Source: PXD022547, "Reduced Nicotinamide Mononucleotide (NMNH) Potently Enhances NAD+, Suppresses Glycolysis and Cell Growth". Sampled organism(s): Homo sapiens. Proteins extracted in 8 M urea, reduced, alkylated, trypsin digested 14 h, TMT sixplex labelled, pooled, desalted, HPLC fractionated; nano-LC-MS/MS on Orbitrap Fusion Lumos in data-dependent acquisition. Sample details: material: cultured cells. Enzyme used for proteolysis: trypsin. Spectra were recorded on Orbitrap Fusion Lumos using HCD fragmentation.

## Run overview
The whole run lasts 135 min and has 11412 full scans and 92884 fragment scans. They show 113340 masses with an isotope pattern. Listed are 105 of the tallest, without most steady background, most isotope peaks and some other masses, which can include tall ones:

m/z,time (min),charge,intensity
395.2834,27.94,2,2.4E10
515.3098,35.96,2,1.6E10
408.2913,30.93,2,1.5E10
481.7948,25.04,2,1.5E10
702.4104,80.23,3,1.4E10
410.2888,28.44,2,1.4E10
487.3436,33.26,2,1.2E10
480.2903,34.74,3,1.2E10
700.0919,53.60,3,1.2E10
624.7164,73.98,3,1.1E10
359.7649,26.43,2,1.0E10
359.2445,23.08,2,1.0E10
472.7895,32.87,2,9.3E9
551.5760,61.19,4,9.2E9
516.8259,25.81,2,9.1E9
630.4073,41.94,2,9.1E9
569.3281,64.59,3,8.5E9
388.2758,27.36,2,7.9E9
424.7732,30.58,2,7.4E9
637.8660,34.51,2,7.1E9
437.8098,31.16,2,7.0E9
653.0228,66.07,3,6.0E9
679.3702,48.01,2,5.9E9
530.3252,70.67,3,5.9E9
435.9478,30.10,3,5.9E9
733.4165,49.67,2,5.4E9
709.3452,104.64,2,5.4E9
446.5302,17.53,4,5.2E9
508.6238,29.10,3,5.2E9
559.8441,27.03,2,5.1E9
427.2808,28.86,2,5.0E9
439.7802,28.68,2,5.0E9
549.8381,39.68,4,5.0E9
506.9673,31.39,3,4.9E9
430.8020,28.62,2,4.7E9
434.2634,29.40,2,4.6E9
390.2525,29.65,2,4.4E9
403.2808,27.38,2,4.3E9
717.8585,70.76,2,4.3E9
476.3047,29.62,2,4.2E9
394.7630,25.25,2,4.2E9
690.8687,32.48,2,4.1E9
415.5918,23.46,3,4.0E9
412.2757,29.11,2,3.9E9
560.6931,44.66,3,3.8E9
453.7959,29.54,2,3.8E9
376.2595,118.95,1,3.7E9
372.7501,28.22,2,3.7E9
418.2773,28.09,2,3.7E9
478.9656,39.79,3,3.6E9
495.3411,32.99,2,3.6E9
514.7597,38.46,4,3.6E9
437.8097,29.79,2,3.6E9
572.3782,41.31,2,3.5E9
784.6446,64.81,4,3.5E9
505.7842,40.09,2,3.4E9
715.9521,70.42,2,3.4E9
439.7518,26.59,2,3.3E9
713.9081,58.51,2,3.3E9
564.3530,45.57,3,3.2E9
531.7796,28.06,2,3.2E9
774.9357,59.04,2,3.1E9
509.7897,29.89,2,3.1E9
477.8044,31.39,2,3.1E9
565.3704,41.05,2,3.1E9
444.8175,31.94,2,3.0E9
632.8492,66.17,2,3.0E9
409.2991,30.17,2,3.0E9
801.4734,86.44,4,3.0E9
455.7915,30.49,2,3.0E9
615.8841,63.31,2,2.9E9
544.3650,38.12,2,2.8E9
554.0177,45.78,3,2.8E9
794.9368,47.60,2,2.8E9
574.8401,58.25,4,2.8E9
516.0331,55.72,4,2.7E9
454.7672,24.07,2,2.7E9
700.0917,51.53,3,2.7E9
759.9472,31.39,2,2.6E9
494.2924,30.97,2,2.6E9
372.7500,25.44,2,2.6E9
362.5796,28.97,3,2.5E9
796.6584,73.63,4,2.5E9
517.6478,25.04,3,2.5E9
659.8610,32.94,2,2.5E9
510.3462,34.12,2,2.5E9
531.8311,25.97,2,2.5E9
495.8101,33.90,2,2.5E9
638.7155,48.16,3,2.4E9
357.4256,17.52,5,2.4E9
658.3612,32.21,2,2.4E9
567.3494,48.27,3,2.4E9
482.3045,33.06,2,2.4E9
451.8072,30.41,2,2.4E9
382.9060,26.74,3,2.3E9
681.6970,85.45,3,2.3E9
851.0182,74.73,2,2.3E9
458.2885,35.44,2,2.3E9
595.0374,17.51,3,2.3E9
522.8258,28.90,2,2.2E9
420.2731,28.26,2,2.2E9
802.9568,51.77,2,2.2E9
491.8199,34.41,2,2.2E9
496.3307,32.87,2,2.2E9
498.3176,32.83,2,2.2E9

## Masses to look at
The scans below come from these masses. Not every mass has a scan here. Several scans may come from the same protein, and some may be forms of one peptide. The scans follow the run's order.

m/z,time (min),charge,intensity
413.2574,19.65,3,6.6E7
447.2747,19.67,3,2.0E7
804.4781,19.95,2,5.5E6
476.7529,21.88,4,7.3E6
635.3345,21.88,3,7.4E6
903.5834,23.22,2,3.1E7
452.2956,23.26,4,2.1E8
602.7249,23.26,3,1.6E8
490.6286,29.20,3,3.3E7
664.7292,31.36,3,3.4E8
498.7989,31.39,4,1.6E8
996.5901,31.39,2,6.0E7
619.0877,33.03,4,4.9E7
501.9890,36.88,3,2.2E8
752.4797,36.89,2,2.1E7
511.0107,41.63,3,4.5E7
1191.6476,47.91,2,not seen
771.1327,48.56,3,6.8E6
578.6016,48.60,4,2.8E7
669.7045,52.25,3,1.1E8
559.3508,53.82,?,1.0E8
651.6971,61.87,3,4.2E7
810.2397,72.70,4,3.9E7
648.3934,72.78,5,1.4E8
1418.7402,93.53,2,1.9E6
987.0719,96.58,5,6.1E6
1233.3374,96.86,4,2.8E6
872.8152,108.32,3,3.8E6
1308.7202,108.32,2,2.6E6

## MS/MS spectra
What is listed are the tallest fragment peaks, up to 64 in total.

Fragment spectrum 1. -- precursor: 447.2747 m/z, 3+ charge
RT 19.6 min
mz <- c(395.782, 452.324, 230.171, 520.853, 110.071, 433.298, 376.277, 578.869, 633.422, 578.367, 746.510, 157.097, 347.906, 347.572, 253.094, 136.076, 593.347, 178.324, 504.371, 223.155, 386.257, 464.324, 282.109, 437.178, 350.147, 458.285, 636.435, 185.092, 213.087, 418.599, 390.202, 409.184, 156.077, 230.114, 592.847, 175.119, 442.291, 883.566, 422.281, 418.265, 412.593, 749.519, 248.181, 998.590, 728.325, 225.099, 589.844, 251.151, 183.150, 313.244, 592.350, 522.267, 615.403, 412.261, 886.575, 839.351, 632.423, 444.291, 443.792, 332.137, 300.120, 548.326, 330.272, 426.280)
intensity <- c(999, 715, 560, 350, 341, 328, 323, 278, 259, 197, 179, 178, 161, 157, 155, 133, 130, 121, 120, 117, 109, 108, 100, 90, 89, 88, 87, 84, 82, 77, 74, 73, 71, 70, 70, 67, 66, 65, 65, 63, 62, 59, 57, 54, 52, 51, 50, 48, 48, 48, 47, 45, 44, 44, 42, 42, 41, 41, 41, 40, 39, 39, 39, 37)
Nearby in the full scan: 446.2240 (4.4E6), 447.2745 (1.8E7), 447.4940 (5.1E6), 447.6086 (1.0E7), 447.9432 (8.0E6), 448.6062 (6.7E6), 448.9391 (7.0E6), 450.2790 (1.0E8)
Annotated peaks: 395.78 -> y3^2 | 452.32 -> y4^2 | 230.17 -> tag ion | 520.85 -> y5^2 | 110.07 -> imm(H) | 433.30 -> y2 | 376.28 -> y1 | 578.87 -> y6^2 iso1 | 578.37 -> y6^2 | 157.10 -> a2 | 347.91 -> y5^3 iso1 | 347.57 -> y5^3 | 253.09 -> internal-DH | 223.16 -> internal-HI-CO | 282.11 -> b3-H2O | 437.18 -> b4 | 350.15 -> internal-PDH | 185.09 -> b2 | 213.09 -> internal-PD | 418.60 -> y7^3 iso1 | 409.18 -> a4 | 418.27 -> y7^3 | 225.10 -> internal-DH-CO | 251.15 -> internal-HI | 300.12 -> b3
Ranking: {"SPDHIK(+229.16)GK(+229.16)": "confident"}
From: DBIRD complex subunit ZNF326 (ZNF326, Q5BKZ1)

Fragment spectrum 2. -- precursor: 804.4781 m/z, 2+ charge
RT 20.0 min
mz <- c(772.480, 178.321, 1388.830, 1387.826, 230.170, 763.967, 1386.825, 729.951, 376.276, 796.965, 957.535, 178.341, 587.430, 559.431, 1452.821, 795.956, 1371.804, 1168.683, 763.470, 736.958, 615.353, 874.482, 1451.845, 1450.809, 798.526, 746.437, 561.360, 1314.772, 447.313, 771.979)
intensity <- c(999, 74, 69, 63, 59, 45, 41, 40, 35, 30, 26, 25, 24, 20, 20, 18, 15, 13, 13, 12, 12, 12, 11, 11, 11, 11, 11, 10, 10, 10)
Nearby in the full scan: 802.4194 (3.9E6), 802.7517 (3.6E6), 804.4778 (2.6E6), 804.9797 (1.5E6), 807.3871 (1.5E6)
Annotated peaks: 772.48 -> precursor-CH4SO^2 | 230.17 -> tag ion | 376.28 -> y1 | 957.54 -> y7-CH4SO | 587.43 -> b1 | 559.43 -> a1 | 795.96 -> precursor-NH3^2 | 1168.68 -> b7-CH4SO | 798.53 -> b3-CH4SO | 746.44 -> y5 | 561.36 -> y3 | 447.31 -> y2
Ranking: {"(+229.16)-K(+229.16)M(+15.99)QANNAK(+229.16)": "fairly confident"}
From: Large ribosomal subunit protein eL29 (RPL29, P47914)

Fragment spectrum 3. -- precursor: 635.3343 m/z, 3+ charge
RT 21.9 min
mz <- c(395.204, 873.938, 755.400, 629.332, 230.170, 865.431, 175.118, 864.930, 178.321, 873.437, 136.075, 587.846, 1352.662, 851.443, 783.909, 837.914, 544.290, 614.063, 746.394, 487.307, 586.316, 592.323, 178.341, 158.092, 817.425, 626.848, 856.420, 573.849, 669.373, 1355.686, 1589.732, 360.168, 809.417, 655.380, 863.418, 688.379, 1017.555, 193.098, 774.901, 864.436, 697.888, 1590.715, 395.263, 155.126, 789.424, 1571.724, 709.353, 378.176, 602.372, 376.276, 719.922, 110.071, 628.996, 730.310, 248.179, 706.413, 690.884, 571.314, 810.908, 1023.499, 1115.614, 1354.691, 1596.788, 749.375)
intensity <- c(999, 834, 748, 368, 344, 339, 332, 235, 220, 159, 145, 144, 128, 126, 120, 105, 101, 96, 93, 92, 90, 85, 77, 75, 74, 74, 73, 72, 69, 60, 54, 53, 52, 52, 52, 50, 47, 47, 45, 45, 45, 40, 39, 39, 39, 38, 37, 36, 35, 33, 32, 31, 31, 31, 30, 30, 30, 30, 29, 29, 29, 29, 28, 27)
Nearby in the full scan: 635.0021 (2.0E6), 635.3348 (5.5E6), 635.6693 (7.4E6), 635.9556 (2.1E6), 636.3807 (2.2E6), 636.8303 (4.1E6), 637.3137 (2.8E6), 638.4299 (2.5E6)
Annotated peaks: 395.20 -> y3 | 755.40 -> b9^2 | 629.33 -> precursor-H2O^3 | 230.17 -> tag ion | 175.12 -> y1 | 136.08 -> imm(Y) | 587.85 -> b6^2 | 783.91 -> b10^2 | 544.29 -> y7^2 | 746.39 -> b9-H2O^2 | 487.31 -> b2 | 592.32 -> y11^3 | 158.09 -> y1-NH3 | 817.43 -> b5 | 669.37 -> b7^2 | 688.38 -> b4 | 774.90 -> b10-H2O^2 | 697.89 -> b8^2 | 789.42 -> a5 | 709.35 -> y10^2 | 378.18 -> y3-NH3 | 730.31 -> y6
Ranking: {"EK(+229.16)NSEK(+229.16)YGDGYR": "confident"}
From: DBIRD complex subunit ZNF326 (ZNF326, Q5BKZ1)

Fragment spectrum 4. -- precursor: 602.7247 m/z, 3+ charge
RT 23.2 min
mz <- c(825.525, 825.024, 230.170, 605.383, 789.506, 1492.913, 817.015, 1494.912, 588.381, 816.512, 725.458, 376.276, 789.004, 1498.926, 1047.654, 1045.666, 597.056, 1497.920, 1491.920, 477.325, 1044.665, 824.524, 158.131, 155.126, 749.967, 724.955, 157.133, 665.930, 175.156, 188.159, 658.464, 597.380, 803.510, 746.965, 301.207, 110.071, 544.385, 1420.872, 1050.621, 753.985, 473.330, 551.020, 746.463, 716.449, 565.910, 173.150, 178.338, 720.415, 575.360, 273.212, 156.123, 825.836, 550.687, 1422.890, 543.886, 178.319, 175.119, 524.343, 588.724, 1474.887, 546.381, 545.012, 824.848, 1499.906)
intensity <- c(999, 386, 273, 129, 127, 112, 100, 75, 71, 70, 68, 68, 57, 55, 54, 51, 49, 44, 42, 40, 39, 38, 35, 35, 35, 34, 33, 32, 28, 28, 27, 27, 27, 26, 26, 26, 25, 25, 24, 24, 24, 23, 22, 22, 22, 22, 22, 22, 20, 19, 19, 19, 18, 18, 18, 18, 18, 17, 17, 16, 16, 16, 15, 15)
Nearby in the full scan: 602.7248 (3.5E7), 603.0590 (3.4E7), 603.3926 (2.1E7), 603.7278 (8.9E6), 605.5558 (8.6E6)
Annotated peaks: 230.17 -> tag ion | 605.38 -> y3 | 376.28 -> y1 | 597.06 -> precursor-NH3^3 | 477.33 -> y2 | 658.46 -> b2 | 301.21 -> b1 | 720.42 -> y4 | 273.21 -> a1 | 543.89 -> b4^2
Ranking: {"(+229.16)-AK(+229.16)AK(+229.16)DQTK(+229.16)": "fairly confident"}
From: Large ribosomal subunit protein eL29 (RPL29, P47914)

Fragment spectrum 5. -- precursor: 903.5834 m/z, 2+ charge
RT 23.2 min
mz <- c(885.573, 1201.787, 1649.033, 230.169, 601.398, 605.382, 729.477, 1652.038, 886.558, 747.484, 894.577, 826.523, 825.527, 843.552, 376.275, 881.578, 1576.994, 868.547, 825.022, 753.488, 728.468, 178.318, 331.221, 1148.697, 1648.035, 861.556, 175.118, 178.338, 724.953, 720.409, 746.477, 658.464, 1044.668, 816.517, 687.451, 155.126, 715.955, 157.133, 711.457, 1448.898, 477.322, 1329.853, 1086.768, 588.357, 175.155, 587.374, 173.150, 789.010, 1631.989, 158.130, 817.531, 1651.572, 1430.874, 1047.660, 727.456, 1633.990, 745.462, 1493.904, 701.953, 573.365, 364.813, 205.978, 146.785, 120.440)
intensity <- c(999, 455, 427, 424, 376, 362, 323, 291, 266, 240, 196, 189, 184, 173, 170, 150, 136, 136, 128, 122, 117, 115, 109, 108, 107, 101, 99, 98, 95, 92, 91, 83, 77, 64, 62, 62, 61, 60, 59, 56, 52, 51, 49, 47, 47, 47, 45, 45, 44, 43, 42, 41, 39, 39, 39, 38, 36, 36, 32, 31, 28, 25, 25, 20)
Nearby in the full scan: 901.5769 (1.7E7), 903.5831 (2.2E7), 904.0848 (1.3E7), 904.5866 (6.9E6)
The same neutral mass as scan 4, in a different charge state and at about the same time. Shared peaks include scan 4's b2, y1, y2, y3 and y4.
Annotated peaks: 1201.79 -> b5 | 230.17 -> tag ion | 601.40 -> b5^2 | 605.38 -> y3 | 894.58 -> precursor-H2O^2 | 376.28 -> y1 | 753.49 -> y7^2 | 1148.70 -> y6 | 720.41 -> y4 | 658.46 -> b2 | 715.96 -> b7^2 | 477.32 -> y2 | 1329.85 -> b6 | 1086.77 -> b4 | 588.36 -> y3-NH3 | 587.37 -> y3-H2O | 1430.87 -> b7
Ranking: {"(+229.16)-AK(+229.16)AK(+229.16)DQTK(+229.16)": "confident"}
From: Large ribosomal subunit protein eL29 (RPL29, P47914)

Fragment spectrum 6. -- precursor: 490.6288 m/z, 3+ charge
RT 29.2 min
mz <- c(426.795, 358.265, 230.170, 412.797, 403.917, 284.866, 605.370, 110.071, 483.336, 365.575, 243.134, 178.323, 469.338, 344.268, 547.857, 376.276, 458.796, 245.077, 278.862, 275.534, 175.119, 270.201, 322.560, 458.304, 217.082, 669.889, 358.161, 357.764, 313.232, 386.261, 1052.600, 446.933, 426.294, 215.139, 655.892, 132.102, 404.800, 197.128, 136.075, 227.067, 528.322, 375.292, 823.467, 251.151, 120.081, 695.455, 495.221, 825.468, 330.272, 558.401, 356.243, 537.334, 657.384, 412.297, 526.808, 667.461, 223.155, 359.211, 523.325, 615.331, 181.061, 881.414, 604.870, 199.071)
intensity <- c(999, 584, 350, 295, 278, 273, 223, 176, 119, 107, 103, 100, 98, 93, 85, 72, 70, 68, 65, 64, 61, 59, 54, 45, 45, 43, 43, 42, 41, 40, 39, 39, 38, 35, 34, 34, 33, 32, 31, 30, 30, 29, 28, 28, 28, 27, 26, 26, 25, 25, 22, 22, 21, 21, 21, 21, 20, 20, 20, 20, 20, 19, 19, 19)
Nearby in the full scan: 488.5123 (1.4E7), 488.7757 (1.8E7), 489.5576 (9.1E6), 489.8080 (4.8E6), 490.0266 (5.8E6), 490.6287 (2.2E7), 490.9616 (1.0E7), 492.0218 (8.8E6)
Annotated peaks: 426.80 -> b3^2 | 358.27 -> b1 | 230.17 -> tag ion | 605.37 -> b6^2 | 110.07 -> imm(H) | 483.34 -> b4^2 | 243.13 -> y2-H2O | 547.86 -> b5^2 | 245.08 -> internal-ED | 217.08 -> internal-ED-CO | 669.89 -> b7^2 | 358.16 -> y3-H2O | 132.10 -> y1 | 227.07 -> internal-ED-H2O | 251.15 -> internal-HL | 495.22 -> internal-HLED | 330.27 -> a1 | 223.16 -> internal-HL-CO
Ranking: {"(+229.16)-KK(+229.16)HLEDEL": "tentative", "K(+229.16)K(+229.16)HLEDEL": "doubtful"}
From: Thioredoxin domain-containing protein 12 (TXNDC12, O95881), if the peptide is right

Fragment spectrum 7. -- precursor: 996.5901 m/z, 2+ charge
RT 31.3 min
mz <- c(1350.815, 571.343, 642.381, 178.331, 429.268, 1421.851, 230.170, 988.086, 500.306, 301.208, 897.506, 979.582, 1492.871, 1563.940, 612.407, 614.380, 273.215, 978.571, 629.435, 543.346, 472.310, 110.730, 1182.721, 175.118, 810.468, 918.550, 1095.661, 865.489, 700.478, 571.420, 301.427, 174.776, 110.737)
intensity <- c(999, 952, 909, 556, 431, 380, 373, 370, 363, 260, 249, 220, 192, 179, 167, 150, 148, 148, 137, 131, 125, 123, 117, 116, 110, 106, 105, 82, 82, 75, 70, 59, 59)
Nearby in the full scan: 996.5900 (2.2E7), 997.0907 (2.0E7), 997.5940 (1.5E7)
Annotated peaks: 1350.82 -> y11 | 571.34 -> b4 | 642.38 -> b5 | 429.27 -> b2 | 1421.85 -> y12 | 230.17 -> tag ion | 988.09 -> precursor-NH3^2 | 500.31 -> b3 | 301.21 -> b1 | 897.51 -> b8 | 1492.87 -> y13 | 1563.94 -> y14 | 612.41 -> y3-NH3 | 273.22 -> a1 | 978.57 -> b9-H2O | 629.44 -> y3 | 543.35 -> a4 | 472.31 -> a3 | 1182.72 -> y9 | 175.12 -> y1 | 810.47 -> b7 | 700.48 -> y4
Ranking: {"(+229.16)-AQAAAPASVPAQAPK(+229.16)R": "confident"}
From: Large ribosomal subunit protein eL29 (RPL29, P47914)

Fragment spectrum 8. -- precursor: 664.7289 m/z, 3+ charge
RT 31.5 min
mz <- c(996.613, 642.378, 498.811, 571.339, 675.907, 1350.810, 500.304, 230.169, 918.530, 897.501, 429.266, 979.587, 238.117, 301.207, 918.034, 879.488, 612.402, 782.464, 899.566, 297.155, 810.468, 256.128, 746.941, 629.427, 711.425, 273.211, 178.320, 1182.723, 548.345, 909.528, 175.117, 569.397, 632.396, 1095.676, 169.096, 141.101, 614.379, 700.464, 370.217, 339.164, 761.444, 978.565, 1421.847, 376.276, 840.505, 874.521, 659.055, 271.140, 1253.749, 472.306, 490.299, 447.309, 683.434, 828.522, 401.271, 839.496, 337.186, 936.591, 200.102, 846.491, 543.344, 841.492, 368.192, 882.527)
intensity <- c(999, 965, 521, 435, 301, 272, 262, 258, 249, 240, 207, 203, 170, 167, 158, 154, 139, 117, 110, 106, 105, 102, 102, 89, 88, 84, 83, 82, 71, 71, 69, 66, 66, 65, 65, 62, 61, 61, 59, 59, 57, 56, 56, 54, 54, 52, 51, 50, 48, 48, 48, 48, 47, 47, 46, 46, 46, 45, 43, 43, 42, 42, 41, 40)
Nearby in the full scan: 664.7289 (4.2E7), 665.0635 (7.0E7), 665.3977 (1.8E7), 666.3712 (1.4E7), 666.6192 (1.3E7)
Same neutral mass as scan 7, at another charge and at about the same time. Recurring here: that scan's b7, b8, y1, y3, y4, y9, y11 and y12.
Annotated peaks: 996.61 -> y7 | 642.38 -> b5 | 498.81 -> y7^2 | 571.34 -> b4 | 675.91 -> y11^2 | 1350.81 -> y11 | 500.30 -> b3 | 230.17 -> tag ion | 897.50 -> b8 | 429.27 -> b2 | 979.59 -> y7-NH3 | 238.12 -> internal-PAS-H2O | 301.21 -> b1 | 879.49 -> b8-H2O | 612.40 -> y3-NH3 | 782.46 -> y14^2 | 899.57 -> y6 | 297.16 -> internal-PAQ | 810.47 -> b7 | 256.13 -> internal-PAS | 746.94 -> y13^2 | 629.43 -> y3 | 711.43 -> y12^2 | 273.21 -> a1 | 1182.72 -> y9 | 548.35 -> y8^2 | 909.53 -> b15^2 | 175.12 -> y1 | 1095.68 -> y8 | 169.10 -> internal-AP | 141.10 -> internal-AP-CO | 614.38 -> a5 | 700.46 -> y4 | 978.57 -> b9-H2O | 1421.85 -> y12 | 659.06 -> precursor-NH3^3 | 271.14 -> internal-QAA | 1253.75 -> y10 | 472.31 -> a3 | 490.30 -> y7-NH3^2 | 683.43 -> y4-NH3 | 828.52 -> y5 | 401.27 -> a2 | 200.10 -> internal-QA | 846.49 -> y15^2 | 543.34 -> a4 | 368.19 -> internal-PAQA | 882.53 -> y6-NH3
Ranking: {"(+229.16)-AQAAAPASVPAQAPK(+229.16)R": "confident"}
From: Large ribosomal subunit protein eL29 (RPL29, P47914)

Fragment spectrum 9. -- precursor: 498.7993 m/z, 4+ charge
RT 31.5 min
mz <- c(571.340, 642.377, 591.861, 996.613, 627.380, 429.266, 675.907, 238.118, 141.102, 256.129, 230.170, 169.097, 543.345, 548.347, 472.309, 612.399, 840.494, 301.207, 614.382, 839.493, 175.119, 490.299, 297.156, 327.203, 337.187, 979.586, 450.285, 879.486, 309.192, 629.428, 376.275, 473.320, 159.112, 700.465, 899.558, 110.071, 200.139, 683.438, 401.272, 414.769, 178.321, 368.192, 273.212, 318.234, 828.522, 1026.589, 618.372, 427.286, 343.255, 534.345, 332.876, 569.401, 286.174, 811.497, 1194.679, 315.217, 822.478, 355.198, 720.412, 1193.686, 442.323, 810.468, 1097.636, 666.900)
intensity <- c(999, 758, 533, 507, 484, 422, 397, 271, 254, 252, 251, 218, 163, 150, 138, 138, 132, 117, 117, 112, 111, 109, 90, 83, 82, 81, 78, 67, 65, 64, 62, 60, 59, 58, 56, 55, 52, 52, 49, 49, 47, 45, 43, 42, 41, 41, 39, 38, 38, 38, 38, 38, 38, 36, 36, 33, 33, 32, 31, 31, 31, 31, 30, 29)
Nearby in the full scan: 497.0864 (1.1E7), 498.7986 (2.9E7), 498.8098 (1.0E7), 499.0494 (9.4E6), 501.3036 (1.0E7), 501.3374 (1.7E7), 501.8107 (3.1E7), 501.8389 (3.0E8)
Same neutral mass as scan 7, in a different charge state and at about the same time. The peaks in common include that scan's b1, b2, b4, b5, b7, y1, y3 and y4.
Annotated peaks: 571.34 -> b4 | 642.38 -> b5 | 591.86 -> y9^2 | 996.61 -> y7 | 627.38 -> y10^2 | 429.27 -> b2 | 675.91 -> y11^2 | 238.12 -> internal-PAS-H2O | 141.10 -> internal-AP-CO | 256.13 -> internal-PAS | 230.17 -> tag ion | 169.10 -> internal-AP | 543.35 -> a4 | 548.35 -> y8^2 | 472.31 -> a3 | 612.40 -> y3-NH3 | 301.21 -> b1 | 614.38 -> a5 | 175.12 -> y1 | 490.30 -> y7-NH3^2 | 297.16 -> internal-PAQ | 979.59 -> y7-NH3 | 450.29 -> y6^2 | 879.49 -> b8-H2O | 629.43 -> y3 | 700.47 -> y4 | 899.56 -> y6 | 683.44 -> y4-NH3 | 401.27 -> a2 | 414.77 -> y5^2 | 368.19 -> internal-PAQA | 273.21 -> a1 | 828.52 -> y5 | 618.37 -> y10-H2O^2 | 332.88 -> y7^3 | 811.50 -> y5-NH3 | 315.22 -> y3^2 | 355.20 -> internal-PASV | 810.47 -> b7 | 666.90 -> y11-H2O^2
Ranking: {"(+229.16)-AQAAAPASVPAQAPK(+229.16)R": "confident"}
From: Large ribosomal subunit protein eL29 (RPL29, P47914)

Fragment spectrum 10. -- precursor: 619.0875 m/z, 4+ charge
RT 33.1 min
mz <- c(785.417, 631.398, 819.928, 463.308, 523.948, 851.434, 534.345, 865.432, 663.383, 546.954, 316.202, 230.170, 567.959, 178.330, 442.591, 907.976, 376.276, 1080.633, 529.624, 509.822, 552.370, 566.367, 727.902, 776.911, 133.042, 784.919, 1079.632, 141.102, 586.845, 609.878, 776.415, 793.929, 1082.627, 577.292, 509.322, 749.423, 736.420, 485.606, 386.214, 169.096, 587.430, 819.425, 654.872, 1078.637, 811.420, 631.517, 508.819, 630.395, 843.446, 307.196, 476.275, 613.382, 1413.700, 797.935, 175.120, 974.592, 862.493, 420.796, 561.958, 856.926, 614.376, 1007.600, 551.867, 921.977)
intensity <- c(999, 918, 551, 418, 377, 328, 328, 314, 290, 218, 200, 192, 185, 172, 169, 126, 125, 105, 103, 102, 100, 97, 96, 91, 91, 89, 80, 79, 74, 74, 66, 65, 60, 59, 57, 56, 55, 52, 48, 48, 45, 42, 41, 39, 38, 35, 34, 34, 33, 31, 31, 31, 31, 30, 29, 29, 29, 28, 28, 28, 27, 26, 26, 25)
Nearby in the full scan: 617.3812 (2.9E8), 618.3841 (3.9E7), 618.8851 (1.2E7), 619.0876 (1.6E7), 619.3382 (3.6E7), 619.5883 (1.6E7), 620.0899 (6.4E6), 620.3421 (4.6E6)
Annotated peaks: 785.42 -> b10^2 | 631.40 -> y4 | 463.31 -> y2 | 523.95 -> b10^3 | 534.35 -> y3 | 865.43 -> b11^2 | 663.38 -> b8^2 | 316.20 -> y4^2 | 230.17 -> tag ion | 442.59 -> b8^3 | 376.28 -> y1 | 727.90 -> b9^2 | 776.91 -> b10-NH3^2 | 133.04 -> imm(C(cam)) | 141.10 -> internal-PA-CO | 776.42 -> b10-H2O^2 | 577.29 -> b11^3 | 485.61 -> b9^3 | 169.10 -> internal-PA | 587.43 -> b1 | 654.87 -> b8-NH3^2 | 307.20 -> y4-H2O^2 | 613.38 -> y4-H2O | 420.80 -> b3^2 | 856.93 -> b11-NH3^2 | 614.38 -> y4-NH3 | 921.98 -> b12^2
Ranking: {"(+229.16)-K(+229.16)PRPSEGDEDC(+57.02)LPASK(+229.16)": "confident"}
From: Ribonuclease P protein subunit p30 (RPP30, P78346)

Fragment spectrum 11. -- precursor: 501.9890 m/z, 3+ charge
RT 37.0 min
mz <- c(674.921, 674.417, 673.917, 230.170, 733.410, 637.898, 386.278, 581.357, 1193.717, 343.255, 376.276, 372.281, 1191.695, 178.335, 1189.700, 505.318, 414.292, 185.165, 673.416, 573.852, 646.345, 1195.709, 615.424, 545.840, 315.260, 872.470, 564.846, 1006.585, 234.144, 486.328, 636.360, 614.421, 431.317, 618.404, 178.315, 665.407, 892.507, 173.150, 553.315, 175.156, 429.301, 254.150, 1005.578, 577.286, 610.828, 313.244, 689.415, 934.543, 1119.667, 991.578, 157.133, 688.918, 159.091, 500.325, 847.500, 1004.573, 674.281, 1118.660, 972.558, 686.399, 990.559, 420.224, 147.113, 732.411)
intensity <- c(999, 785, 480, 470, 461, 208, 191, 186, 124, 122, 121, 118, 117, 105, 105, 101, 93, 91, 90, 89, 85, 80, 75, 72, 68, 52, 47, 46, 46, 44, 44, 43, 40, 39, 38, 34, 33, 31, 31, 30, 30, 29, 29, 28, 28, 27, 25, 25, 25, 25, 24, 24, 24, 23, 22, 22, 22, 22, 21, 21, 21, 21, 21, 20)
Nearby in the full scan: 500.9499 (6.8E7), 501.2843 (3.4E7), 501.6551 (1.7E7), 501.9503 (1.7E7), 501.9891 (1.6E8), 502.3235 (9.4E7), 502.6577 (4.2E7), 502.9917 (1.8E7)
Annotated peaks: 230.17 -> tag ion | 733.41 -> y4 | 386.28 -> b3^2 | 581.36 -> y6^2 | 343.26 -> b1 | 376.28 -> y1 | 505.32 -> y2 | 414.29 -> b2 | 545.84 -> y5^2 | 315.26 -> a1 | 564.85 -> b6^2 | 636.36 -> y3 | 500.33 -> b5^2
Ranking: {"(+229.16)-LAK(+229.16)PMEK(+229.16)": "confident"}
From: DBIRD complex subunit ZNF326 (ZNF326, Q5BKZ1)

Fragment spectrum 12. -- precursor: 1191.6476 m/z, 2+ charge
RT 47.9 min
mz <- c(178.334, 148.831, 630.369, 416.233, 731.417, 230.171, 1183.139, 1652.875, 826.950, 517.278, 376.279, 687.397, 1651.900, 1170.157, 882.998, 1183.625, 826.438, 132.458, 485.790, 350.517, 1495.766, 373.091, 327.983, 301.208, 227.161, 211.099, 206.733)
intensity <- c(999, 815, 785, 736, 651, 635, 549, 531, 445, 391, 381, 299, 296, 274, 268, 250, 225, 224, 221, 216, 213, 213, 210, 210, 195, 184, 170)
Annotated peaks: 630.37 -> b4 | 416.23 -> b2 | 731.42 -> b5 | 230.17 -> tag ion | 1183.14 -> precursor-NH3^2 | 517.28 -> b3 | 376.28 -> y1 | 1651.90 -> y9 | 826.44 -> y9^2 | 301.21 -> b1
Ranking: {"(+229.16)-ADTLTPEEC(+57.02)QQFK(+229.16)K(+229.16)": "fairly confident"}
From: Septin-7 (SEPTIN7, Q16181)

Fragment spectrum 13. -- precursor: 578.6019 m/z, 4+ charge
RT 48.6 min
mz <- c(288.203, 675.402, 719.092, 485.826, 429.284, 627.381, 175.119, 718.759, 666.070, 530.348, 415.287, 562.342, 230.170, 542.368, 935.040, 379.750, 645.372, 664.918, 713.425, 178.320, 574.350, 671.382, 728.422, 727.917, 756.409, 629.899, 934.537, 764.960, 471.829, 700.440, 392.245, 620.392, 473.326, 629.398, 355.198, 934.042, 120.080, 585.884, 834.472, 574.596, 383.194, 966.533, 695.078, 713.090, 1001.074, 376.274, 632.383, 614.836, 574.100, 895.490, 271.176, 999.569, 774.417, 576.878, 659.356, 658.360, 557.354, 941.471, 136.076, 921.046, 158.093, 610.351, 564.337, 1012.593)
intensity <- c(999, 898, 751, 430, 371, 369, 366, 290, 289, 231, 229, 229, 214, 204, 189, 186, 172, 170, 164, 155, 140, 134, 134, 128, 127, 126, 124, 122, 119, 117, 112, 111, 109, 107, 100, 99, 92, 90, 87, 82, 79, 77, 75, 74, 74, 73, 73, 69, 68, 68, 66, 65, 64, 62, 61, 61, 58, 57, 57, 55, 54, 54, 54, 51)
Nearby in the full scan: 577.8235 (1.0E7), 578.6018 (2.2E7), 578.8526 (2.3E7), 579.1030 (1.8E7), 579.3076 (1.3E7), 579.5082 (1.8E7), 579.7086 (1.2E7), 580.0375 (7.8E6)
Annotated peaks: 288.20 -> y2 | 675.40 -> b15^3 | 485.83 -> b5^2 | 429.28 -> b4^2 | 627.38 -> y5 | 175.12 -> y1 | 562.34 -> b12^3 | 230.17 -> tag ion | 542.37 -> b6^2 | 379.75 -> b3^2 | 664.92 -> b9^2 | 713.43 -> b16^3 iso1 | 574.35 -> precursor-NH3^4 | 671.38 -> y12^2 | 728.42 -> y13^2 iso1 | 727.92 -> y13^2 | 629.90 -> b8^2 iso1 | 764.96 -> b11^2 | 700.44 -> b10^2 | 392.25 -> y6^2 | 620.39 -> b8-H2O^2 | 629.40 -> b8^2 | 585.88 -> b7^2 | 834.47 -> y15^2 | 574.60 -> precursor-NH3^4 iso1 | 966.53 -> y8-NH3 | 713.09 -> b16^3 | 632.38 -> b14^3 | 614.84 -> y11^2 | 574.10 -> precursor-H2O^4 | 895.49 -> y7-NH3 | 271.18 -> y2-NH3 | 576.88 -> b7-H2O^2 | 158.09 -> y1-NH3 | 610.35 -> y5-NH3 | 1012.59 -> b15^2
Ranking: {"(+229.16)-GK(+229.16)NVIISSAAERPLEIR": "confident"}
From: Ribonuclease P protein subunit p30 (RPP30, P78346)

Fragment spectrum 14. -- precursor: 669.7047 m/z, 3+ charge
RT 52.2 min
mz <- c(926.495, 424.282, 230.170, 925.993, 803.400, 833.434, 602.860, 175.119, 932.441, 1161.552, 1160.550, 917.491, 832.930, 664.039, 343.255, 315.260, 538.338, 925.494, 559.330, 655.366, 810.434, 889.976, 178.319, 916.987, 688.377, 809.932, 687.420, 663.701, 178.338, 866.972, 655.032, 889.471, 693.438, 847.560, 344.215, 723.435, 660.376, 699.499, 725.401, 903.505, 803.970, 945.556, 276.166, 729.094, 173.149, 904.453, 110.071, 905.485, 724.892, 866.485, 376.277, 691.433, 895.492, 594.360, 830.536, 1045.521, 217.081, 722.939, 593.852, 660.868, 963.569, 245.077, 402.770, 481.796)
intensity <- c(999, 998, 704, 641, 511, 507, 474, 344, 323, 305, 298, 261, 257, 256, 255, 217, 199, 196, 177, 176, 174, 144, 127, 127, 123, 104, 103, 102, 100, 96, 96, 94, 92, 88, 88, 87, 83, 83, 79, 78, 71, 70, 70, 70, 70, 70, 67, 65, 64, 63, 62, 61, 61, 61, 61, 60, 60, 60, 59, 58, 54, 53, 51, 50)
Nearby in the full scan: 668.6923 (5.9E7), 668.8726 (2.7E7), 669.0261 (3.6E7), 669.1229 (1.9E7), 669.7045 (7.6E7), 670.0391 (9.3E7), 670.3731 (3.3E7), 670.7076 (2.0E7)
Annotated peaks: 424.28 -> y5^2 | 230.17 -> tag ion | 803.40 -> b5 | 833.43 -> y12^2 iso1 | 602.86 -> y8^2 | 175.12 -> y1 | 932.44 -> b6 | 1161.55 -> b8 iso1 | 1160.55 -> b8 | 917.49 -> b12^2 iso1 | 832.93 -> y12^2 | 664.04 -> precursor-NH3^3 | 343.26 -> b1 | 315.26 -> a1 | 538.34 -> y7^2 | 559.33 -> b3 | 810.43 -> b10^2 iso1 | 916.99 -> b12^2 | 688.38 -> b4 | 809.93 -> b10^2 | 687.42 -> internal-LDTK(+229.16) | 663.70 -> precursor-H2O^3 | 847.56 -> y5 | 660.38 -> y9^2 | 945.56 -> y6-NH3 | 276.17 -> y2 | 904.45 -> a6 | 724.89 -> y10^2 | 866.49 -> b11^2 | 830.54 -> y5-NH3 | 1045.52 -> b7 | 217.08 -> internal-SE | 593.85 -> y8-H2O^2 | 245.08 -> internal-ED | 481.80 -> y6^2
Ranking: {"(+229.16)-ISEEDELDTK(+229.16)LTR": "confident"}
From: Astrocytic phosphoprotein PEA-15 (PEA15, Q15121)

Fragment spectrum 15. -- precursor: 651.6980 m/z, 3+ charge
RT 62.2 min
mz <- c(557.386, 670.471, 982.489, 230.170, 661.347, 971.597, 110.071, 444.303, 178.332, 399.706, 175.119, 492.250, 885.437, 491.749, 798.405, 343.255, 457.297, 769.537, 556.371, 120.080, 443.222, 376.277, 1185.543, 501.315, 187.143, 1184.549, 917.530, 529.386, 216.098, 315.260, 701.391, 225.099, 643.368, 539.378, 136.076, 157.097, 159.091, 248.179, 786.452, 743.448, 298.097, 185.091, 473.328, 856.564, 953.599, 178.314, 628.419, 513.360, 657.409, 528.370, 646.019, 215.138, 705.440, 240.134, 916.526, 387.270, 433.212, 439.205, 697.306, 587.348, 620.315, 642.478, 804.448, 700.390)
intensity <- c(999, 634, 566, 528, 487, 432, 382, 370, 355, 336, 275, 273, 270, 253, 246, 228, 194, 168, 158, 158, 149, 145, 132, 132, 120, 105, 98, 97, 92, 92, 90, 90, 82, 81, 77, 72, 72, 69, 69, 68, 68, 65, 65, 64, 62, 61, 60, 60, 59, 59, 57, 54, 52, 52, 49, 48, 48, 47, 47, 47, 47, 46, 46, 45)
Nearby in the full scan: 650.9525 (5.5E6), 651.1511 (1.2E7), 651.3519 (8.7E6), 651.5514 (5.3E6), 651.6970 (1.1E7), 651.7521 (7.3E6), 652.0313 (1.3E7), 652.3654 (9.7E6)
Annotated peaks: 557.39 -> b3 | 670.47 -> b4 | 982.49 -> y8 | 230.17 -> tag ion | 661.35 -> y5 | 971.60 -> b7 | 110.07 -> imm(H) | 444.30 -> b2 | 399.71 -> y6^2 | 175.12 -> y1 | 492.25 -> y8^2 iso1 | 885.44 -> y7 | 491.75 -> y8^2 | 798.41 -> y6 | 343.26 -> b1 | 769.54 -> b5 | 443.22 -> y7^2 | 1185.54 -> y10 iso1 | 501.32 -> y4 | 187.14 -> internal-TI-CO | 1184.55 -> y10 | 529.39 -> a3 | 315.26 -> a1 | 225.10 -> internal-SH | 539.38 -> b3-H2O | 157.10 -> internal-PS-CO | 298.10 -> internal-HC(+57.02) | 185.09 -> internal-PS | 856.56 -> b6 | 646.02 -> precursor-NH3^3 | 215.14 -> internal-TI | 387.27 -> y3 | 642.48 -> a4
Ranking: {"(+229.16)-LTIIVSDPSHC(+57.02)NVLR": "confident"}
From: Ribonuclease P protein subunit p30 (RPP30, P78346)

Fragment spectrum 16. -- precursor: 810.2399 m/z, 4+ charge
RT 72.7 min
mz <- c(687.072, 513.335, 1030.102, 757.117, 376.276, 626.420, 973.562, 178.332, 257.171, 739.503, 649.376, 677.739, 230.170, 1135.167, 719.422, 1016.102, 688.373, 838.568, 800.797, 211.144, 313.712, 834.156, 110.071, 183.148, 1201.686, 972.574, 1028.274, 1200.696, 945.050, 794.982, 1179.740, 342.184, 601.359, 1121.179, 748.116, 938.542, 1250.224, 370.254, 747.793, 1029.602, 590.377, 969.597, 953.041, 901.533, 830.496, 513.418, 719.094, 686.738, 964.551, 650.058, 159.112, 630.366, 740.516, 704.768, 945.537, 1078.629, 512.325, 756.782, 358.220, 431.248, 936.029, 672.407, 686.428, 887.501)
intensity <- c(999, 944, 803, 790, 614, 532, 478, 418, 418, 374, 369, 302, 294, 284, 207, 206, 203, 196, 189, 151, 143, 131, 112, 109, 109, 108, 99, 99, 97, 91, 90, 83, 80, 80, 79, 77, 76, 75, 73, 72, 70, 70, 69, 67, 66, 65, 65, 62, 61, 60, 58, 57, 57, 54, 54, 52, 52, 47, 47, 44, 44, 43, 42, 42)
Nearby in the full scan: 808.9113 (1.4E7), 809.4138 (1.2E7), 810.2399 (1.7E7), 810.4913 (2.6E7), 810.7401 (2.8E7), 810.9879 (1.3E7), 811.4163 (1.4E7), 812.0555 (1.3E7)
Annotated peaks: 687.07 -> b14^3 | 513.34 -> y2 | 1030.10 -> b14^2 | 757.12 -> b16^3 | 376.28 -> y1 | 626.42 -> y3 | 973.56 -> b13^2 | 257.17 -> y2^2 | 739.50 -> y4 | 649.38 -> b13^3 | 230.17 -> tag ion | 1135.17 -> b16^2 | 719.42 -> b15^3 | 688.37 -> b4 | 838.57 -> y5 | 800.80 -> b17^3 | 211.14 -> internal-LP | 313.71 -> y3^2 | 110.07 -> imm(H) | 183.15 -> internal-LP-CO | 1200.70 -> b17^2 | 945.05 -> b12^2 | 794.98 -> b8^2 | 1179.74 -> y8 | 342.18 -> internal-PLM | 601.36 -> b11^3 | 1250.22 -> b18^2 | 370.25 -> y4^2 | 590.38 -> y8^2 | 901.53 -> b11^2 | 830.50 -> b9^2 | 964.55 -> b13-H2O^2 | 630.37 -> b12^3 | 1078.63 -> b15^2
Ranking: {"(+229.16)-TLEDGK(+229.16)K(+229.16)EAAASGLPLMVIIHK(+229.16)": "confident"}
From: Thioredoxin domain-containing protein 12 (TXNDC12, O95881)

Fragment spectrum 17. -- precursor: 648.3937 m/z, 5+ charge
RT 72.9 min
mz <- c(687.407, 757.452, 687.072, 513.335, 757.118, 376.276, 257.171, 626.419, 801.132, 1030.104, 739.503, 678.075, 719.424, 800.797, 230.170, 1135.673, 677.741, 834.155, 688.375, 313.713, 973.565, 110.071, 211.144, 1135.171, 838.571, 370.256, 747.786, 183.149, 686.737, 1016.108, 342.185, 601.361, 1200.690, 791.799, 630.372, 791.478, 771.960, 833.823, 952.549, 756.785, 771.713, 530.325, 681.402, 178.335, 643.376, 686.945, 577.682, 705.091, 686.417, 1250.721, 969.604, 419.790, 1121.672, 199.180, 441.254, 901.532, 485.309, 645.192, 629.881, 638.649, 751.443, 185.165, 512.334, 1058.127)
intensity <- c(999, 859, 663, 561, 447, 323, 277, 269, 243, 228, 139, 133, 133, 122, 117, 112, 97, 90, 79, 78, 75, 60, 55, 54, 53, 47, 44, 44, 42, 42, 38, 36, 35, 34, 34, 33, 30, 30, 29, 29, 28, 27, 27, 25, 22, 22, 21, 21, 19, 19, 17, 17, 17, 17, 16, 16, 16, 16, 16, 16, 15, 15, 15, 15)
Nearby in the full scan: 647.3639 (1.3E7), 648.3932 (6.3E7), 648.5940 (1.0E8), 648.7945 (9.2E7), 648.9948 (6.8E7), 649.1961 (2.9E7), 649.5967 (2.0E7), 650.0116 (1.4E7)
The same neutral mass as scan 16, in a different charge state and at about the same time. Shared peaks include that scan's y1, y2, y2^2, y3, y3^2, y4, y4^2 and y5.
Annotated peaks: 687.41 -> b14^3 iso1 | 757.45 -> b16^3 iso1 | 687.07 -> b14^3 | 513.34 -> y2 | 757.12 -> b16^3 | 376.28 -> y1 | 257.17 -> y2^2 | 626.42 -> y3 | 801.13 -> b17^3 iso1 | 1030.10 -> b14^2 | 739.50 -> y4 | 719.42 -> b15^3 | 800.80 -> b17^3 | 230.17 -> tag ion | 1135.67 -> b16^2 iso1 | 688.38 -> b4 | 313.71 -> y3^2 | 973.57 -> b13^2 | 110.07 -> imm(H) | 211.14 -> internal-LP | 1135.17 -> b16^2 | 838.57 -> y5 | 370.26 -> y4^2 | 183.15 -> internal-LP-CO | 342.19 -> internal-PLM | 601.36 -> b11^3 | 1200.69 -> b17^2 | 630.37 -> b12^3 | 833.82 -> b18^3 | 530.33 -> b8^3 | 577.68 -> b10^3 | 969.60 -> y6 | 419.79 -> y5^2 | 441.25 -> internal-PLMV | 901.53 -> b11^2 | 485.31 -> y6^2
Ranking: {"(+229.16)-TLEDGK(+229.16)K(+229.16)EAAASGLPLMVIIHK(+229.16)": "confident"}
From: Thioredoxin domain-containing protein 12 (TXNDC12, O95881)

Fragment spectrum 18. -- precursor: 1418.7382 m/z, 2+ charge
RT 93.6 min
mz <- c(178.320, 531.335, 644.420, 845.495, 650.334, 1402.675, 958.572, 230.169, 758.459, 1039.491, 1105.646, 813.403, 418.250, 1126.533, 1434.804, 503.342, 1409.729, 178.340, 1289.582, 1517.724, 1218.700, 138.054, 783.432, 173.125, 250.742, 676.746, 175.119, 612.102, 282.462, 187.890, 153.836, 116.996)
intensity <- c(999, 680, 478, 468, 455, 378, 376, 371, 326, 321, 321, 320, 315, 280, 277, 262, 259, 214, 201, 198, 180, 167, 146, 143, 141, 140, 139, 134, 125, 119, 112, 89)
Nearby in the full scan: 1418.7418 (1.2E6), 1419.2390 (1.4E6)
Annotated peaks: 531.34 -> b3 | 644.42 -> b4 | 845.50 -> b6 | 650.33 -> y6 | 1402.68 -> y12 | 958.57 -> b7 | 230.17 -> tag ion | 758.46 -> b5 | 1039.49 -> y9 | 1105.65 -> b8 | 813.40 -> y7 | 418.25 -> b2 | 1126.53 -> y10 | 1434.80 -> b11 | 503.34 -> a3 | 1409.73 -> precursor-H2O^2 | 1289.58 -> y11 | 1517.72 -> y13 | 175.12 -> y1
Ranking: {"(+229.16)-STLINSLFLTDLYSPEYPGPSHR": "confident"}
From: Septin-7 (SEPTIN7, Q16181)

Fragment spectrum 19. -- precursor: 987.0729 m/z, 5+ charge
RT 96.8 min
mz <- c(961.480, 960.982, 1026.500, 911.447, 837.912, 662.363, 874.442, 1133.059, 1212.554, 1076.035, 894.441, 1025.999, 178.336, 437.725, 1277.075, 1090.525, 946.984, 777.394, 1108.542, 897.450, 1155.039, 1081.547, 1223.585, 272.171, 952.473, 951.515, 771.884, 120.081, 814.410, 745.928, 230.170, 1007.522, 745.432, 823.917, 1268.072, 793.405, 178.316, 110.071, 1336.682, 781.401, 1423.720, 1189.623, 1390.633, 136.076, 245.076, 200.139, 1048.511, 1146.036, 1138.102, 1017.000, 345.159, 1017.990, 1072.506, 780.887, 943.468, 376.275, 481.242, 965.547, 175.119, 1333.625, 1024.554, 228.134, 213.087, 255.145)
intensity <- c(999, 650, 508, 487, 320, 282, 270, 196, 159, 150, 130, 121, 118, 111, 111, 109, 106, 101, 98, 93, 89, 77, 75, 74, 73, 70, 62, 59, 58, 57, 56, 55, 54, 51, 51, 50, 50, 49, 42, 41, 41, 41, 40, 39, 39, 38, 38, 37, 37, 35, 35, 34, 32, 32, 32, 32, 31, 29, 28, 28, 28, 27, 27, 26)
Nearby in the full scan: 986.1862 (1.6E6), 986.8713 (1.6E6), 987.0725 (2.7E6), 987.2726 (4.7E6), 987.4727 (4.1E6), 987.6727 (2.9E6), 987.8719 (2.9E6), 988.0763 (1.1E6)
Annotated peaks: 961.48 -> y9 | 960.98 -> b15^2 | 1026.50 -> b16^2 | 911.45 -> b14^2 | 837.91 -> b13^2 | 662.36 -> y6 | 874.44 -> y8 | 1133.06 -> b18^2 | 1212.55 -> y19^2 | 1076.04 -> b17^2 | 894.44 -> b6 | 1026.00 -> y16^2 | 437.73 -> y8^2 | 1277.08 -> y20^2 | 1090.53 -> y17^2 | 777.39 -> y7 | 1108.54 -> y10 | 1155.04 -> y18^2 | 272.17 -> y2 | 952.47 -> b15-NH3^2 | 771.88 -> b12-H2O^2 | 120.08 -> imm(F) | 814.41 -> internal-PK(+229.16)DED | 230.17 -> tag ion | 1007.52 -> b7 | 1268.07 -> y20-H2O^2 | 110.07 -> imm(H) | 1336.68 -> b10 | 1423.72 -> b11 | 1390.63 -> y22^2 | 136.08 -> imm(Y) | 245.08 -> internal-ED | 200.14 -> internal-NL-CO | 1146.04 -> y18-H2O^2 | 1017.00 -> y16-H2O^2 | 345.16 -> internal-MVN | 1017.99 -> b16-NH3^2 | 780.89 -> b12^2 | 943.47 -> y9-H2O | 481.24 -> y9^2 | 175.12 -> y1 | 1333.63 -> y21^2 | 228.13 -> internal-NL | 213.09 -> internal-PD | 255.15 -> y2-NH3
Ranking: {"(+229.16)-FAESTEISELSHNFVMVNLEDEEEPK(+229.16)DEDFSPDGGYIPR with an M+1 precursor": "confident"}
From: Thioredoxin domain-containing protein 12 (TXNDC12, O95881)

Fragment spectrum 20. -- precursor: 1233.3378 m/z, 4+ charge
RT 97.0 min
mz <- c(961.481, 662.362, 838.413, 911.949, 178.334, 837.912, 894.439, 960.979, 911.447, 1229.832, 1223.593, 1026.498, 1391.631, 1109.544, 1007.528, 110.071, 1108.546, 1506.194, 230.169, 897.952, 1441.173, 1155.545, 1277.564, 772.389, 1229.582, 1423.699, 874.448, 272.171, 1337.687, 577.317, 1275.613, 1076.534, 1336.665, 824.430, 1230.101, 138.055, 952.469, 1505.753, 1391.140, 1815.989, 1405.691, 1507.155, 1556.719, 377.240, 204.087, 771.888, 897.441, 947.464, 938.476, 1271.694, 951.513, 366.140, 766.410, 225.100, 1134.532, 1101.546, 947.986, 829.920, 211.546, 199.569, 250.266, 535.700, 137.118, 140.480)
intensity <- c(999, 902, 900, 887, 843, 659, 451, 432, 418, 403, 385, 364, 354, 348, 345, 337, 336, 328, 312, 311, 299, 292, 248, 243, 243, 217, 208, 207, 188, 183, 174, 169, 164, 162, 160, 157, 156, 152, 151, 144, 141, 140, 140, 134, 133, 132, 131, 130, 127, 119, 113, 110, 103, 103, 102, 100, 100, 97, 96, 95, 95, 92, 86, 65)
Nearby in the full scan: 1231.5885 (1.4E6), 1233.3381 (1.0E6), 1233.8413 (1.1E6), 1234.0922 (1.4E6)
Annotated peaks: 961.48 -> y9 | 662.36 -> y6 | 838.41 -> b13^2 iso1 | 911.95 -> b14^2 iso1 | 837.91 -> b13^2 | 894.44 -> b6 | 960.98 -> b15^2 | 911.45 -> b14^2 | 1223.59 -> b9 | 1026.50 -> b16^2 | 1109.54 -> y10 iso1 | 1007.53 -> b7 | 110.07 -> imm(H) | 1108.55 -> y10 | 230.17 -> tag ion | 772.39 -> b12-H2O^2 iso1 | 1423.70 -> b11 | 874.45 -> y8 | 272.17 -> y2 | 577.32 -> b3 | 1076.53 -> b8-H2O | 1336.67 -> b10 | 952.47 -> b15-NH3^2 | 1405.69 -> b11-H2O | 377.24 -> b1 | 771.89 -> b12-H2O^2
Ranking: {"(+229.16)-FAESTEISELSHNFVMVNLEDEEEPK(+229.16)DEDFSPDGGYIPR": "fairly confident"}
From: Thioredoxin domain-containing protein 12 (TXNDC12, O95881)

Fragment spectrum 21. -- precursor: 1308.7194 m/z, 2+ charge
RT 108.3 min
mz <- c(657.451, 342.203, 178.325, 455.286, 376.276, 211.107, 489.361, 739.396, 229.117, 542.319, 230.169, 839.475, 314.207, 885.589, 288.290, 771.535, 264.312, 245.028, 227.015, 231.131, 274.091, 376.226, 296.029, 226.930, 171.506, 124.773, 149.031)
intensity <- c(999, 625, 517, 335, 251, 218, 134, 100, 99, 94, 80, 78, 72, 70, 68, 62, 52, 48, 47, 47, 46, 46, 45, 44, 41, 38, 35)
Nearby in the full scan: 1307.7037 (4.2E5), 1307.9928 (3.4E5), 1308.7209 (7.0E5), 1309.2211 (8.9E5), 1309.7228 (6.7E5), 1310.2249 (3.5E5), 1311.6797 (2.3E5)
Annotated peaks: 657.45 -> y4 | 342.20 -> b3 | 455.29 -> b4 | 376.28 -> y1 | 211.11 -> b2-H2O | 489.36 -> y2 | 739.40 -> b7-H2O | 229.12 -> b2 | 542.32 -> b5 | 230.17 -> tag ion | 314.21 -> a3
Ranking: {"(+42.01)-SVLISQSVINYVEEENIPALK(+229.16)": "fairly confident"}
From: Kinase D-interacting substrate of 220 kDa (KIDINS220, Q9ULH0)

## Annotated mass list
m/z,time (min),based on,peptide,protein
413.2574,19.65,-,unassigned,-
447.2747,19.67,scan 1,SPDHIK(+229.16)GK(+229.16),ZNF326
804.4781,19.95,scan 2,(+229.16)-K(+229.16)M(+15.99)QANNAK(+229.16),RPL29
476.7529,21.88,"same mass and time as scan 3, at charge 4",EK(+229.16)NSEK(+229.16)YGDGYR,ZNF326
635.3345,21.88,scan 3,EK(+229.16)NSEK(+229.16)YGDGYR,ZNF326
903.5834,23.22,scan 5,(+229.16)-AK(+229.16)AK(+229.16)DQTK(+229.16),RPL29
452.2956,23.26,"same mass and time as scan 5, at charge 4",(+229.16)-AK(+229.16)AK(+229.16)DQTK(+229.16),RPL29
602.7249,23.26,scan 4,(+229.16)-AK(+229.16)AK(+229.16)DQTK(+229.16),RPL29
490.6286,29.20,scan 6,(+229.16)-KK(+229.16)HLEDEL (uncertain),"TXNDC12, if the peptide is right"
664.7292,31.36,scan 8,(+229.16)-AQAAAPASVPAQAPK(+229.16)R,RPL29
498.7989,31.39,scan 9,(+229.16)-AQAAAPASVPAQAPK(+229.16)R,RPL29
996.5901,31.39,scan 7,(+229.16)-AQAAAPASVPAQAPK(+229.16)R,RPL29
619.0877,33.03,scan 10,(+229.16)-K(+229.16)PRPSEGDEDC(+57.02)LPASK(+229.16),RPP30
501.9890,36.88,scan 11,(+229.16)-LAK(+229.16)PMEK(+229.16),ZNF326
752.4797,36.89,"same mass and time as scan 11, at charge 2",(+229.16)-LAK(+229.16)PMEK(+229.16),ZNF326
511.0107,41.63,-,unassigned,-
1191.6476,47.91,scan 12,(+229.16)-ADTLTPEEC(+57.02)QQFK(+229.16)K(+229.16),SEPTIN7
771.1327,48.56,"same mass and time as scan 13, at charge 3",(+229.16)-GK(+229.16)NVIISSAAERPLEIR,RPP30
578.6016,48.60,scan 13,(+229.16)-GK(+229.16)NVIISSAAERPLEIR,RPP30
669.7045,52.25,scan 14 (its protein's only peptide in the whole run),(+229.16)-ISEEDELDTK(+229.16)LTR,PEA15 (rests on one peptide)
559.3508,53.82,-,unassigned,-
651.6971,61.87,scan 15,(+229.16)-LTIIVSDPSHC(+57.02)NVLR,RPP30
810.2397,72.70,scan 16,(+229.16)-TLEDGK(+229.16)K(+229.16)EAAASGLPLMVIIHK(+229.16),TXNDC12
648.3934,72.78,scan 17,(+229.16)-TLEDGK(+229.16)K(+229.16)EAAASGLPLMVIIHK(+229.16),TXNDC12
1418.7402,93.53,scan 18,(+229.16)-STLINSLFLTDLYSPEYPGPSHR,SEPTIN7
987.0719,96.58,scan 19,(+229.16)-FAESTEISELSHNFVMVNLEDEEEPK(+229.16)DEDFSPDGGYIPR with an M+1 precursor,TXNDC12
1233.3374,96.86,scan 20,(+229.16)-FAESTEISELSHNFVMVNLEDEEEPK(+229.16)DEDFSPDGGYIPR,TXNDC12
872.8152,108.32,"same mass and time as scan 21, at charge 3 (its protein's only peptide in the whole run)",(+42.01)-SVLISQSVINYVEEENIPALK(+229.16),KIDINS220 (rests on one peptide)
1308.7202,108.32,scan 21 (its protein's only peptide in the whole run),(+42.01)-SVLISQSVINYVEEENIPALK(+229.16),KIDINS220 (rests on one peptide)

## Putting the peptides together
- Scans 1, 3 and 11: 3 peptides of DBIRD complex subunit ZNF326 (ZNF326, Q5BKZ1). These scans cover residues 258-264, 298-309 and 427-434 of its 582 residues.
- Scans 2, 4, 5, 7, 8 and 9: 3 peptides of Large ribosomal subunit protein eL29 (RPL29, P47914). These scans cover residues 56-63 and 127-150 of its 159 residues.
- Scans 10, 13 and 15: 3 peptides of Ribonuclease P protein subunit p30 (RPP30, P78346). These scans cover residues 77-91, 182-198 and 247-262 of its 268 residues.
- Scans 12 and 18: 2 peptides of Septin-7 (SEPTIN7, Q16181). These scans cover residues 64-86 and 196-209 of its 437 residues.
- Scans 16, 17, 19 and 20: 2 peptides of Thioredoxin domain-containing protein 12 (TXNDC12, O95881). These scans cover residues 42-63 and 76-114 of its 172 residues. Scan 6 may belong here too.